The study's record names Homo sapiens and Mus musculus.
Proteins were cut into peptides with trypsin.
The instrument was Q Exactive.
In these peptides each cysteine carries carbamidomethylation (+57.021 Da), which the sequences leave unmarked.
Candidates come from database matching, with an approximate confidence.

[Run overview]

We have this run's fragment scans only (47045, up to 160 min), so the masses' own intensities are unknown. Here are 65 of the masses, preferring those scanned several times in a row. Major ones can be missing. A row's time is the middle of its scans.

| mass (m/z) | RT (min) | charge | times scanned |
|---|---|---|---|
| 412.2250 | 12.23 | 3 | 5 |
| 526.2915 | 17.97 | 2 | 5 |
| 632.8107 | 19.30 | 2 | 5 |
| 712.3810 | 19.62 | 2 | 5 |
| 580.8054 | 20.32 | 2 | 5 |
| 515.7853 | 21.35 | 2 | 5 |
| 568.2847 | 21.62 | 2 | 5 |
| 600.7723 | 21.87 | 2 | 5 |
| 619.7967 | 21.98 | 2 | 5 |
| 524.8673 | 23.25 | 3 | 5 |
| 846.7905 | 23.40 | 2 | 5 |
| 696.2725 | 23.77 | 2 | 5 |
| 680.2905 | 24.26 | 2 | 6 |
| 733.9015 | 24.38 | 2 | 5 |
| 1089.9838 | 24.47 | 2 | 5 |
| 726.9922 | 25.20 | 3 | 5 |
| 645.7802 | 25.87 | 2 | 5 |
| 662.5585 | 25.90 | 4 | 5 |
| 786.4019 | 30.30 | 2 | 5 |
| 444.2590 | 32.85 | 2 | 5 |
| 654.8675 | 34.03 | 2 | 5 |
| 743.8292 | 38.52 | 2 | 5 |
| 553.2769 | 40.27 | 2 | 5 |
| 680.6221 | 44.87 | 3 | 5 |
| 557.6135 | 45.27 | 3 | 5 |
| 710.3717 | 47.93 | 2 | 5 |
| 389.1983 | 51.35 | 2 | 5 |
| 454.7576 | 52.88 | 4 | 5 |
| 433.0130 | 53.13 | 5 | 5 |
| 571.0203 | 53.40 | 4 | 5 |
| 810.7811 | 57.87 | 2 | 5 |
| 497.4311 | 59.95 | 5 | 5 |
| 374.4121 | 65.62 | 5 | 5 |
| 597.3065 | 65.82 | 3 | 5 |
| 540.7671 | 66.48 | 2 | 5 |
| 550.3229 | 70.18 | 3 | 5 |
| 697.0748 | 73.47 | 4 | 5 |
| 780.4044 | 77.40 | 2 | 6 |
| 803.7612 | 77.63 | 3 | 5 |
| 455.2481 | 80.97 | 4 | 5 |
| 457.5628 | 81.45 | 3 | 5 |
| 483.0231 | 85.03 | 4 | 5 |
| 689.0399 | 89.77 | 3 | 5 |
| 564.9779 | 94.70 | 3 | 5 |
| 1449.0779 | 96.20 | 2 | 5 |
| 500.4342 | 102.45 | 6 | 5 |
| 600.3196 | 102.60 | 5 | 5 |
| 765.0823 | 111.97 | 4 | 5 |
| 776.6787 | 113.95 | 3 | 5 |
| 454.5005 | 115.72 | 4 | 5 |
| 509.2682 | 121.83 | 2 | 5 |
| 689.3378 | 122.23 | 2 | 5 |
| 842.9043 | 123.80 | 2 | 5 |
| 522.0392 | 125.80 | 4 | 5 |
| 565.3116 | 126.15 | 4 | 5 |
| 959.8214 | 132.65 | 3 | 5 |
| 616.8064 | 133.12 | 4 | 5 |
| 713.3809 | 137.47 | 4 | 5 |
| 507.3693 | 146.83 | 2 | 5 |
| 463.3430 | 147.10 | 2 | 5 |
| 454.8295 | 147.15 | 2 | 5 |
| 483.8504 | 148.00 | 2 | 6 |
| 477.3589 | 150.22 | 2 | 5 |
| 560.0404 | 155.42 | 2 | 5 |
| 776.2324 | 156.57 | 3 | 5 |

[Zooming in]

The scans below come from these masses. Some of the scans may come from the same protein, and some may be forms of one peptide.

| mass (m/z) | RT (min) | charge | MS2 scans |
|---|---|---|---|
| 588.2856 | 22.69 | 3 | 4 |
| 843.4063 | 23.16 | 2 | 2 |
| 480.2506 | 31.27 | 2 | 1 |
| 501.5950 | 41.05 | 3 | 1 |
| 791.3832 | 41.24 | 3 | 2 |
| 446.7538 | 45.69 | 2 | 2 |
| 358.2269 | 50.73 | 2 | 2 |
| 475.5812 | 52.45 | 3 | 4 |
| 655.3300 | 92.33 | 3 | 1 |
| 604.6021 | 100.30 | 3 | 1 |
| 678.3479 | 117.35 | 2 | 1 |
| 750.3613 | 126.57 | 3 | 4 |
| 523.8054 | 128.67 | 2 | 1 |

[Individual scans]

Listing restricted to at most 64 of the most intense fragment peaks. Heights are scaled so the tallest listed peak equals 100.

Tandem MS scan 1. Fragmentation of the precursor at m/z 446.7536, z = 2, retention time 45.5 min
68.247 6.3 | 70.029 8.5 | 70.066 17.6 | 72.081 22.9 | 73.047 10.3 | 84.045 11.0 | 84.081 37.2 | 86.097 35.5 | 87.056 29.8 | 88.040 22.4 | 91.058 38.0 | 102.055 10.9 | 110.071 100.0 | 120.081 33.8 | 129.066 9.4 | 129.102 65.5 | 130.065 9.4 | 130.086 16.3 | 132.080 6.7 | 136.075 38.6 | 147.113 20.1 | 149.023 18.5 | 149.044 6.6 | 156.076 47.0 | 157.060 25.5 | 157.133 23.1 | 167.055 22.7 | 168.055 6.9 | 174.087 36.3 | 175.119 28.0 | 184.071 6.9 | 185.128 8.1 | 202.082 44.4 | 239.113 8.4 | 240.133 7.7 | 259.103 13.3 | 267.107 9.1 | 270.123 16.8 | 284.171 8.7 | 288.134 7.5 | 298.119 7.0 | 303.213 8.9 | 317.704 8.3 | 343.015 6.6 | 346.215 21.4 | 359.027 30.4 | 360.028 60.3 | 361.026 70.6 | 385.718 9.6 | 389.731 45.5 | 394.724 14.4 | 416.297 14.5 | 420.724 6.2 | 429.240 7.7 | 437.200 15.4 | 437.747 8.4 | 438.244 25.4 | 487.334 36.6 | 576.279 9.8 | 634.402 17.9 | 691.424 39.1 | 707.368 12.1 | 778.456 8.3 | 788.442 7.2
Peak assignments: 175.119 = y1, 303.213 = y2, 416.297 = y3, 487.334 = y4, 634.402 = y5, 317.704 = y5^2, 691.424 = y6, 346.215 = y6^2, 778.456 = y7, 389.731 = y7^2, 202.082 = b2, 259.103 = b3, 184.071 = b2-18, 87.056 = a1, 174.087 = a2, 437.747 = precursor-18^2, 438.244 = precursor-17^2, 84.081 = Imm-K-17, 86.097 = Imm-L/I, 120.081 = Imm-F
Putative peptide: NSGFALKR - very high, 99%
From: Corepressor interacting with RBPJ 1 (CIR1, Q86X95)

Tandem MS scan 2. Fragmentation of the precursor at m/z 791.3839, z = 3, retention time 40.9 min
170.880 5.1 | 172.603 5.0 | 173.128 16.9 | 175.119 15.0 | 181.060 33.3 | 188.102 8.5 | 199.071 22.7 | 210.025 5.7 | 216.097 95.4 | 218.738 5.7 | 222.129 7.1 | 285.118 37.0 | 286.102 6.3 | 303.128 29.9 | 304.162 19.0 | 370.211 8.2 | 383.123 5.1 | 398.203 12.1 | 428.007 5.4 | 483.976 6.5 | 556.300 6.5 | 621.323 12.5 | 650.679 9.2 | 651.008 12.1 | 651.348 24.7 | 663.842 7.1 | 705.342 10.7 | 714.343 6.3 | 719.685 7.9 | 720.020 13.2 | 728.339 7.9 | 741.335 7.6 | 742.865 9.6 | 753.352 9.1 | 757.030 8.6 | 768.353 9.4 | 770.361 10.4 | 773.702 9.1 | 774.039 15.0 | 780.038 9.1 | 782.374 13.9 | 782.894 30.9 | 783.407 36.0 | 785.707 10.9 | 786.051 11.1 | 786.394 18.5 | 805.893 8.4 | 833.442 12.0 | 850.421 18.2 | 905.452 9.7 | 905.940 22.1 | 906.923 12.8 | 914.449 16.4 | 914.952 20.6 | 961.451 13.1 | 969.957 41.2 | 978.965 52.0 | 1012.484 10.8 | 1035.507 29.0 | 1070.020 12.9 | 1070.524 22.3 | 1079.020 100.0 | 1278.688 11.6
Peak assignments: 705.342 = y6, 833.442 = y7, 850.421 = y14^2, 914.449 = y15^2, 978.965 = y16^2, 1035.507 = y17^2, 1079.020 = y18^2, 719.685 = y18^3, 216.097 = b2, 303.128 = b3, 770.361 = b13^2, 905.452 = y15-18^2, 905.940 = y15-17^2, 969.957 = y16-18^2, 1070.020 = y18-18^2, 1070.524 = y18-17^2, 199.071 = b2-17, 285.118 = b3-18, 286.102 = b3-17, 398.203 = b4-18, 188.102 = a2, 785.707 = precursor-17^3, 720.020 = y18^3 M+1, 914.952 = y15^2 M+1
Putative peptide: SQSIEQESQEKQHKNKDETV - high, 90%
From: Pre-mRNA-splicing factor 38B (PRPF38B, Q5VTL8)

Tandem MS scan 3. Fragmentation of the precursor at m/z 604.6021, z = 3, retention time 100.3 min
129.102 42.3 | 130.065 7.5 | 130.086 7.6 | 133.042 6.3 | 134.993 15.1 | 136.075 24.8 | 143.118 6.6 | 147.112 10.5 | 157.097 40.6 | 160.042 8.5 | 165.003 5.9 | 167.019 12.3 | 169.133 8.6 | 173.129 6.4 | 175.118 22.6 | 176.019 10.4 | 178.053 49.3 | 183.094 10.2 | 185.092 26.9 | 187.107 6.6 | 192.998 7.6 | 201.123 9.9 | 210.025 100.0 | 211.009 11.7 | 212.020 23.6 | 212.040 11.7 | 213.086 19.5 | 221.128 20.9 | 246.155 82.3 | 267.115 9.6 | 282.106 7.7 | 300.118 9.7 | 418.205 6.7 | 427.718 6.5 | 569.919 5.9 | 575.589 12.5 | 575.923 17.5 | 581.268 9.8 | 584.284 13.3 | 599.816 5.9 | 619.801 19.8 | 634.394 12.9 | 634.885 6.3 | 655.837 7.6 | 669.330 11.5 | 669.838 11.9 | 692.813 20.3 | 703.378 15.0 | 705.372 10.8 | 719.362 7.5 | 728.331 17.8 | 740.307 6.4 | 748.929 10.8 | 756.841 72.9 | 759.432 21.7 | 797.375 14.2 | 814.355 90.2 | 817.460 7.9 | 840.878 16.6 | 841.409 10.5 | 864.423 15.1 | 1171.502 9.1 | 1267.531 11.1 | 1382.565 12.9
Peak assignments: 175.118 = y1, 246.155 = y2, 418.205 = y4, 581.268 = y5, 728.331 = y6, 1171.502 = y9, 692.813 = y11^2, 756.841 = y13^2, 814.355 = y14^2, 575.589 = y15^3, 185.092 = b2, 300.118 = b3, 282.106 = b3-18, 157.097 = a2, 133.042 = Imm-C(cam), 136.075 = Imm-Y, 575.923 = y15^3 M+1
Putative peptide: SPDGAGRPWCFYGDAR - very high, 99%
From: Neurotrypsin (PRSS12, P56730)

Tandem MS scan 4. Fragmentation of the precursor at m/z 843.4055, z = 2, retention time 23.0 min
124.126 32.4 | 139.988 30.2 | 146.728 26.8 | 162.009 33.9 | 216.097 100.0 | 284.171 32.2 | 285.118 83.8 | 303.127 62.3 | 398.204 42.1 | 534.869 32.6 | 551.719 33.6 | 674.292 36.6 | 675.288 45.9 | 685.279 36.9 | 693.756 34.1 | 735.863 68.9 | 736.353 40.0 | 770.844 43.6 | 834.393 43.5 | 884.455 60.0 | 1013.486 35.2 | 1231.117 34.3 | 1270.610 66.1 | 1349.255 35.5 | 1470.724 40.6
Relative to scan 2, the neutral mass is about 686.33 Da lighter. The peaks in common include scan 2's b2 and b3. Shifted by that mass, divided by the ion's charge: that scan's y18^2 to 735.863 (y12^2 here).
Peak assignments: 284.171 = y2, 884.455 = y7, 1013.486 = y8, 1270.610 = y10, 1470.724 = y12, 735.863 = y12^2, 216.097 = b2, 303.127 = b3, 285.118 = b3-18, 398.204 = b4-18, 834.393 = precursor-18^2
Putative peptide: SQSIEQESQEKQHK - high, 90%
From: Pre-mRNA-splicing factor 38B (PRPF38B, Q5VTL8)

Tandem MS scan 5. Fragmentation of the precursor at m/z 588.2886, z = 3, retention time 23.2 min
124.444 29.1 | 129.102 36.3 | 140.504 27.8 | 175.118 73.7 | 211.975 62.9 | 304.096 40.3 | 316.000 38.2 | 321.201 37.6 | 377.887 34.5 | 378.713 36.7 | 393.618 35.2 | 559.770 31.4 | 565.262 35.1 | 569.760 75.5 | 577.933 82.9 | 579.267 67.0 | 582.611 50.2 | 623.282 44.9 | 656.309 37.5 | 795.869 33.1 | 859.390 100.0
Peak assignments: none made
Putative peptide: no confident match

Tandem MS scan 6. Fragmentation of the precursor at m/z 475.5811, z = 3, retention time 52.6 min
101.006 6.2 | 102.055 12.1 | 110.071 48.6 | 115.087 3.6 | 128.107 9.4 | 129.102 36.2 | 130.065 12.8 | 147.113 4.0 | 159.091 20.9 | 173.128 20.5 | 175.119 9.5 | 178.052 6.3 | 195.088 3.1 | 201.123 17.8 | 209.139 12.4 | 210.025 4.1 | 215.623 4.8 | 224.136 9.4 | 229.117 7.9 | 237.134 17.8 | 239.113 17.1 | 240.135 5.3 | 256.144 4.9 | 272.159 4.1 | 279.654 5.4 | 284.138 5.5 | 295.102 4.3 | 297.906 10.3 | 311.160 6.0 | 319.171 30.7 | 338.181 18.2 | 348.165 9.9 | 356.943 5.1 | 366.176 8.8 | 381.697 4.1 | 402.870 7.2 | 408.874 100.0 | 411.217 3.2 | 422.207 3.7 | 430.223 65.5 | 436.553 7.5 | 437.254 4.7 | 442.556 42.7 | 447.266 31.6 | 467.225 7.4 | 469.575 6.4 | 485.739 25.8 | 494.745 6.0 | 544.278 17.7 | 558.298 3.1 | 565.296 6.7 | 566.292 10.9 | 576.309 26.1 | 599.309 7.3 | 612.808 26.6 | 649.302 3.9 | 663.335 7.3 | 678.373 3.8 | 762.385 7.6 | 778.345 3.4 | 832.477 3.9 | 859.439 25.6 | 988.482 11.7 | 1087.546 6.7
Peak assignments: 175.119 = y1, 319.171 = y3, 447.266 = y4, 224.136 = y4^2, 576.309 = y5, 762.385 = y6, 381.697 = y6^2, 859.439 = y7, 430.223 = y7^2, 988.482 = y8, 494.745 = y8^2, 1087.546 = y9, 544.278 = y9^2, 612.808 = y10^2, 408.874 = y10^3, 442.556 = y11^3, 201.123 = b2, 338.181 = b3, 437.254 = b4, 566.292 = b5, 215.623 = y4-17^2, 558.298 = y5-18, 279.654 = y5-18^2, 485.739 = y8-18^2, 173.128 = a2, 469.575 = precursor-18^3, 209.139 = HV-28 internal, 229.117 = VE internal, 237.134 = HV internal, 239.113 = TH internal, 256.144 = PW-28 internal, 284.138 = PW internal, 348.165 = HVE-18 internal, 366.176 = HVE internal, 467.225 = THVE internal, 102.055 = Imm-E, 110.071 = Imm-H, 159.091 = Imm-W
Putative peptide: VTHVEPWEKGSR - very high, 99%
From: Pre-mRNA-splicing factor 38B (PRPF38B, Q5VTL8)

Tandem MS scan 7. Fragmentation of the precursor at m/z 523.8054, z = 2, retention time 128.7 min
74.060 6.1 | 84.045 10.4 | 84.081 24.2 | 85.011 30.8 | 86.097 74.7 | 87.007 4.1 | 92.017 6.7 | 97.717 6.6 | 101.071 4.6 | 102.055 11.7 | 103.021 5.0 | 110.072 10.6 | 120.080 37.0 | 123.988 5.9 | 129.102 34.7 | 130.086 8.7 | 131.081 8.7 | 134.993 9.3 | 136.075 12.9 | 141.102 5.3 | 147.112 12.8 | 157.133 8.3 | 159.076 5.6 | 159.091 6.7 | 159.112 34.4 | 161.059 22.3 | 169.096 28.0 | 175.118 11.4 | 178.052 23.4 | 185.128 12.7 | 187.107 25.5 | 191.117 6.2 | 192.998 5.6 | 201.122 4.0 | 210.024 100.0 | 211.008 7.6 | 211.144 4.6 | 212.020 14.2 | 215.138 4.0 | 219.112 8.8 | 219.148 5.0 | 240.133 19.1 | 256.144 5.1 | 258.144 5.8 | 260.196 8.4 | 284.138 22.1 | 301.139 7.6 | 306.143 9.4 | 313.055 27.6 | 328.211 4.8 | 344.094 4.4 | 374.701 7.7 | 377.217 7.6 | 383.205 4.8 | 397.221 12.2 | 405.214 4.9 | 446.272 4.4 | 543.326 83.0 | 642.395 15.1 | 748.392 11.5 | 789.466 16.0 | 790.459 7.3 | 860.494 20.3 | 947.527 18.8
Peak assignments: 147.112 = y1, 260.196 = y2, 446.272 = y3, 543.326 = y4, 642.395 = y5, 789.466 = y6, 860.494 = y7, 947.527 = y8, 187.107 = b2, 258.144 = b3, 405.214 = b4, 129.102 = y1-18, 130.086 = y1-17, 169.096 = b2-18, 240.133 = b3-18, 159.112 = a2, 377.217 = a4, 131.081 = SA-28 internal, 159.076 = SA internal, 191.117 = AF-28 internal, 219.112 = AF internal, 256.144 = PW-28 internal, 284.138 = PW internal, 306.143 = SAF internal, 383.205 = VPW internal, 397.221 = PWI internal, 84.081 = Imm-K-17, 86.097 = Imm-L/I, 120.080 = Imm-F, 159.091 = Imm-W
Putative peptide: VSAFVPWIK - very high, 99%
From: Neurotrypsin (PRSS12, P56730)

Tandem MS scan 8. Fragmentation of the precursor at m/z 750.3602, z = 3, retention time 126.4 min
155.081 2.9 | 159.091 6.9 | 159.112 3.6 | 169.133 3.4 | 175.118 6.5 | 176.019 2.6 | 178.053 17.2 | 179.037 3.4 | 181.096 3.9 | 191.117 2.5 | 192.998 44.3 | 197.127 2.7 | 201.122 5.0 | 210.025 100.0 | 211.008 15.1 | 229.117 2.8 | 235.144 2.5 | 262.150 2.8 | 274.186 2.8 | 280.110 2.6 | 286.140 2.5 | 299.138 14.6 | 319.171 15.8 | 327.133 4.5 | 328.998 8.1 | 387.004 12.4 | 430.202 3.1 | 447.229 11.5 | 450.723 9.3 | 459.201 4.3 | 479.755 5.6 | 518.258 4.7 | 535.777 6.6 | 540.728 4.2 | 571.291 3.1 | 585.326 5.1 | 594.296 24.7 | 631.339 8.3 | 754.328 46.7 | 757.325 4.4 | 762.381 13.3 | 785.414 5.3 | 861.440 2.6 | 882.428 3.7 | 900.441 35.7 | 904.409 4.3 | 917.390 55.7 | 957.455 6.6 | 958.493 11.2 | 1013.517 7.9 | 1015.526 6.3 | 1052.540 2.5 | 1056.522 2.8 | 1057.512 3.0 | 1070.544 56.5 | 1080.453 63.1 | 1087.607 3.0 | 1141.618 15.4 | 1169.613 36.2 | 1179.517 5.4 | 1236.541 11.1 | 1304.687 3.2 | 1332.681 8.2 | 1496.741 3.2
Peak assignments: 175.118 = y1, 274.186 = y2, 518.258 = y4, 631.339 = y5, 762.381 = y6, 861.440 = y7, 958.493 = y8, 479.755 = y8^2, 1015.526 = y9, 904.409 = b7, 571.291 = y11-18^2, 159.091 = Imm-W
Putative peptide: AWHQAYFGEGSGPVMLDEVR - high, 90%
From: Neurotrypsin (PRSS12, P56730)

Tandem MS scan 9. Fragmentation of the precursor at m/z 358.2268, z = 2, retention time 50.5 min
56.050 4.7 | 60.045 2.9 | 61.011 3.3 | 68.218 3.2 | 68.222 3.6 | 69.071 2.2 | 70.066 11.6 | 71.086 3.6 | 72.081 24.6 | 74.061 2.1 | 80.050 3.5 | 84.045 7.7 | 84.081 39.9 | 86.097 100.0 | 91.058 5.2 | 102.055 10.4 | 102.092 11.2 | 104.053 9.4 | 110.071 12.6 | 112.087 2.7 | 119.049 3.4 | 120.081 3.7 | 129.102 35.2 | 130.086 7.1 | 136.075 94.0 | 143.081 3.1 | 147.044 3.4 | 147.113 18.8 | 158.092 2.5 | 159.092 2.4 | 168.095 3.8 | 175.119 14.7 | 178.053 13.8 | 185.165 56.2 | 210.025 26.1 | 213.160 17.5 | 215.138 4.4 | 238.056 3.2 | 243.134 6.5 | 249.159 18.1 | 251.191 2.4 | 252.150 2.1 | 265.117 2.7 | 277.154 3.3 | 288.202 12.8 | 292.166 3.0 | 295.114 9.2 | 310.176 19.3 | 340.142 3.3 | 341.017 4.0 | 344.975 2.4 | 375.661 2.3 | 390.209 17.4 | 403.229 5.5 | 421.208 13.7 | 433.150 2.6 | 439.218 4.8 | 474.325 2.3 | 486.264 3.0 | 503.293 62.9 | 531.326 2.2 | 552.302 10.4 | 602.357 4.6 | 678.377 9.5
Peak assignments: 175.119 = y1, 390.209 = y4, 503.293 = y5, 252.150 = y5^2, 602.357 = y6, 213.160 = b2, 158.092 = y1-17, 486.264 = y5-17, 185.165 = a2, 60.045 = Imm-S, 72.081 = Imm-V, 86.097 = Imm-L/I, 112.087 = Imm-R-17
Putative peptide: LVLGSAR - moderate, 70% / IVIAGSR - very low, 20%
More than one peptide fits the precursor and some of the fragments.
From: Periodic tryptophan protein 1 homolog (PWP1, Q13610), if the peptide is right

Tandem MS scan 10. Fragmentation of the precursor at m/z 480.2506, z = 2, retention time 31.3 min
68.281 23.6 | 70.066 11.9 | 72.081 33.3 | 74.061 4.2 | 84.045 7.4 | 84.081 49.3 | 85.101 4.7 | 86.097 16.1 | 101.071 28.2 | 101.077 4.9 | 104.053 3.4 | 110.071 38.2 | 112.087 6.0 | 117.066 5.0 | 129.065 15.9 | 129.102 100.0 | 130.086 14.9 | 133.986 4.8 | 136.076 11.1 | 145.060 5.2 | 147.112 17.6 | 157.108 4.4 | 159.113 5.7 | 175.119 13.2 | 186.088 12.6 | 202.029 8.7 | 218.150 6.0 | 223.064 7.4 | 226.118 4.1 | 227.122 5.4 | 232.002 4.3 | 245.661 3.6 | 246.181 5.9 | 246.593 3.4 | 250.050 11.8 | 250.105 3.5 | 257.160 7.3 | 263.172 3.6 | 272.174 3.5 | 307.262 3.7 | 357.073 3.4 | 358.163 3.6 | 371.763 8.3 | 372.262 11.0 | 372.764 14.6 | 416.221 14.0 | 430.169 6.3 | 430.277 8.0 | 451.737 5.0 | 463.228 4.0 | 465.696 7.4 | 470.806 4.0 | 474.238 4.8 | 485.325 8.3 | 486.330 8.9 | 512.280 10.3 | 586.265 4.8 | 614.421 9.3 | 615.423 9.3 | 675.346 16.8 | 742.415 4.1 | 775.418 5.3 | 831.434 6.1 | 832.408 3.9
Peak assignments: 147.112 = y1, 246.181 = y2, 512.280 = y4, 675.346 = y5, 831.434 = y7, 416.221 = y7^2, 451.737 = y8^2, 129.065 = b2, 186.088 = b3, 129.102 = y1-18, 130.086 = y1-17, 101.071 = a2, 430.169 = YHE internal, 72.081 = Imm-V, 84.045 = Imm-E-18, 84.081 = Imm-K-17, 110.071 = Imm-H, 136.076 = Imm-Y
Putative peptide: GAGVYHEVK - very high, 99%
From: Cartilage intermediate layer protein 2 (CILP2, Q8IUL8)

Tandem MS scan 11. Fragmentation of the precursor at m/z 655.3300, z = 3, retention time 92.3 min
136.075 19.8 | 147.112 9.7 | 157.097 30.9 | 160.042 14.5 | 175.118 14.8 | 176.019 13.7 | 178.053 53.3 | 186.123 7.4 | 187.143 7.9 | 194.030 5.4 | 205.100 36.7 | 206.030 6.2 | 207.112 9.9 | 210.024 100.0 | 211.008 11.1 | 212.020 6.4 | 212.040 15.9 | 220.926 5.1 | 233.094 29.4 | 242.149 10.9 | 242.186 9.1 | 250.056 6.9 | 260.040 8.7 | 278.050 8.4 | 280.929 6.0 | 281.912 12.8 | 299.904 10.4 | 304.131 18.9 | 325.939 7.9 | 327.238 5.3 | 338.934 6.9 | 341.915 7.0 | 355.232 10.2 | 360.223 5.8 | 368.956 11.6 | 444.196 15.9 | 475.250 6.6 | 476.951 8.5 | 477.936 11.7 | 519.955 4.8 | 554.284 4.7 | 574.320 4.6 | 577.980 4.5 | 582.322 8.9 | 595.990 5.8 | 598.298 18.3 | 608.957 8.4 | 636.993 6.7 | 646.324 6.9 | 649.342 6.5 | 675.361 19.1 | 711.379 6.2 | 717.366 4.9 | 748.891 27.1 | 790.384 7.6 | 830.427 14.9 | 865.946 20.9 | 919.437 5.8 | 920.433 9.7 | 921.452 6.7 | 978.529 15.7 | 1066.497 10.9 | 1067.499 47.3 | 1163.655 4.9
Peak assignments: 147.112 = y1, 360.223 = y3, 475.250 = y4, 574.320 = y5, 711.379 = y6, 978.529 = y9, 1163.655 = y11, 582.322 = y11^2, 675.361 = y13^2, 748.891 = y14^2, 830.427 = y15^2, 865.946 = y16^2, 233.094 = b2, 304.131 = b3, 205.100 = a2, 136.075 = Imm-Y
Putative peptide: TMAYFGEGKGPIHVDNVK as its M+1 isotope - very high, 99%
From: Neurotrypsin (PRSS12, P56730)

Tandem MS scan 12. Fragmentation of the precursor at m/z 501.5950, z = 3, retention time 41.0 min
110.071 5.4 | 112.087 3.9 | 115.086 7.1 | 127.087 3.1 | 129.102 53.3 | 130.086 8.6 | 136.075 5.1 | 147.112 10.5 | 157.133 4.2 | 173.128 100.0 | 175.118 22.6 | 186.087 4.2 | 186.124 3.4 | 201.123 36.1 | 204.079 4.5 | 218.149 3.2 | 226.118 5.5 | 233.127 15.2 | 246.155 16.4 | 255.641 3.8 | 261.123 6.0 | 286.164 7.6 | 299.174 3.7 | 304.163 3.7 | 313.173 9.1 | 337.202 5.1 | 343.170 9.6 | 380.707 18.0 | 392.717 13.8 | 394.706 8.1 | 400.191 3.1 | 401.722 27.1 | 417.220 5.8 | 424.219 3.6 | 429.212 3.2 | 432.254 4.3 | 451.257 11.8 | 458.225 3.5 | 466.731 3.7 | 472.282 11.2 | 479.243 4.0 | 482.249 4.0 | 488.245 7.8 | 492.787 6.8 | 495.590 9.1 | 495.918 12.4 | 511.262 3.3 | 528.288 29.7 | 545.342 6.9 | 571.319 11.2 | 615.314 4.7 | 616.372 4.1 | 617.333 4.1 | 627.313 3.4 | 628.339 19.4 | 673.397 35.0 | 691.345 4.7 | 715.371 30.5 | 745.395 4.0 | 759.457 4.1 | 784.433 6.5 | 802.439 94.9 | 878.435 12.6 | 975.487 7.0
Peak assignments: 175.118 = y1, 246.155 = y2, 571.319 = y5, 286.164 = y5^2, 628.339 = y6, 715.371 = y7, 878.435 = y8, 975.487 = y9, 488.245 = y9^2, 343.170 = b3, 400.191 = b4, 528.288 = b5, 313.173 = b6^2, 394.706 = b7^2, 466.731 = b9^2, 479.243 = y9-18^2, 511.262 = b5-17, 255.641 = b5-18^2, 429.212 = b8-18^2, 495.590 = precursor-18^3, 495.918 = precursor-17^3, 112.087 = Imm-R-17, 136.075 = Imm-Y
Putative peptide: RADGKPYSGPVEAR - very high, 99%
From: Cartilage intermediate layer protein 2 (CILP2, Q8IUL8)
Probably mixed in: TVEGALKER, 2+, precursor 501.78. Ions: 201.123 = b2, 304.163 = y2, 432.254 = y3, 458.225 = b5, 545.342 = y4, 616.372 = y5, 673.397 = y6, 802.439 = y7

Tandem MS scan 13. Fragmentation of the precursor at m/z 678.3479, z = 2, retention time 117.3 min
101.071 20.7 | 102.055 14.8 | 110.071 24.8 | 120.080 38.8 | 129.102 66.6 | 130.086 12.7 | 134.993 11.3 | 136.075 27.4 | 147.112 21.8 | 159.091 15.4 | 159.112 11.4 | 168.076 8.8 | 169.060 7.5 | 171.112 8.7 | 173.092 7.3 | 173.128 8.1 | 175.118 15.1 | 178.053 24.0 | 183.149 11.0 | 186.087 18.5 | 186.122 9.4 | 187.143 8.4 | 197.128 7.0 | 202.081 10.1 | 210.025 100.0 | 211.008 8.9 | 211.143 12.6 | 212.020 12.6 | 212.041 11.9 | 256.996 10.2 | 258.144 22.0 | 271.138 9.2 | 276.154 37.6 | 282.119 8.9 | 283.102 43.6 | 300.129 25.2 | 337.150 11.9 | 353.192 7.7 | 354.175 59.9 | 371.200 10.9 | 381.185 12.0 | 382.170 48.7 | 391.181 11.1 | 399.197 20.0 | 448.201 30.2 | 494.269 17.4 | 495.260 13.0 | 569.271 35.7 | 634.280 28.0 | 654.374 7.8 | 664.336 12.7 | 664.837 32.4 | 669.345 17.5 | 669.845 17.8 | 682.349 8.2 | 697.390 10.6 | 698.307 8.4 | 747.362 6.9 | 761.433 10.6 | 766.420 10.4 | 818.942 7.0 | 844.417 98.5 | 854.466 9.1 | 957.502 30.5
Peak assignments: 147.112 = y1, 276.154 = y2, 391.181 = y3, 448.201 = y4, 634.280 = y5, 747.362 = y6, 844.417 = y7, 957.502 = y8, 186.087 = b2, 300.129 = b3, 399.197 = b4, 129.102 = y1-18, 130.086 = y1-17, 258.144 = y2-18, 168.076 = b2-18, 169.060 = b2-17, 282.119 = b3-18, 283.102 = b3-17, 381.185 = b4-18, 382.170 = b4-17, 494.269 = b5-18, 101.071 = a1, 371.200 = a4, 669.345 = precursor-18^2, 183.149 = LP-28 internal, 211.143 = LP internal, 271.138 = GNV internal, 569.271 = PLWGN[+0.9840] internal, 698.307 = PLWGN[+0.9840]E internal, 102.055 = Imm-E, 159.091 = Imm-W, 669.845 = precursor-18^2 M+1
Putative peptide: QGNVLPLWGN[+0.9840]EK - very high, 99%
From: Pre-mRNA-splicing factor 38B (PRPF38B, Q5VTL8)

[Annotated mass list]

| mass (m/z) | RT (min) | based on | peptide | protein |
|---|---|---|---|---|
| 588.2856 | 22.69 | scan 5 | unknown | - |
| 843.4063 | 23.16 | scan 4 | SQSIEQESQEKQHK | PRPF38B |
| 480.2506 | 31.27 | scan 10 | GAGVYHEVK | CILP2 |
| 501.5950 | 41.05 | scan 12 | RADGKPYSGPVEAR | CILP2 |
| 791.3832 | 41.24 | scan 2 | SQSIEQESQEKQHKNKDETV | PRPF38B |
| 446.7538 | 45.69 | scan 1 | NSGFALKR | CIR1 |
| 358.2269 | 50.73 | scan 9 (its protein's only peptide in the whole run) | LVLGSAR (uncertain) | PWP1, if the peptide is right (rests on one peptide) |
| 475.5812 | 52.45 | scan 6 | VTHVEPWEKGSR | PRPF38B |
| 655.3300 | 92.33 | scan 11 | TMAYFGEGKGPIHVDNVK as its M+1 isotope | PRSS12 |
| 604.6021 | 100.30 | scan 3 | SPDGAGRPWCFYGDAR | PRSS12 |
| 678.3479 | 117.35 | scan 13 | QGNVLPLWGN[+0.9840]EK | PRPF38B |
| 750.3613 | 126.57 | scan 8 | AWHQAYFGEGSGPVMLDEVR | PRSS12 |
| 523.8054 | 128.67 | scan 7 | VSAFVPWIK | PRSS12 |

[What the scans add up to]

- Scans 2, 4, 6 and 13: 4 peptides of Pre-mRNA-splicing factor 38B (PRPF38B, Q5VTL8). These scans cover residues 43-54, 93-104 and 527-546 of its 546 residues.
- Scans 3, 7, 8 and 11: 4 peptides of Neurotrypsin (PRSS12, P56730). These scans cover residues 140-155, 329-348, 551-568 and 862-870 of its 875 residues.
- Scans 10 and 12: 2 peptides of Cartilage intermediate layer protein 2 (CILP2, Q8IUL8). These scans cover residues 544-552 and 593-606 of its 1156 residues.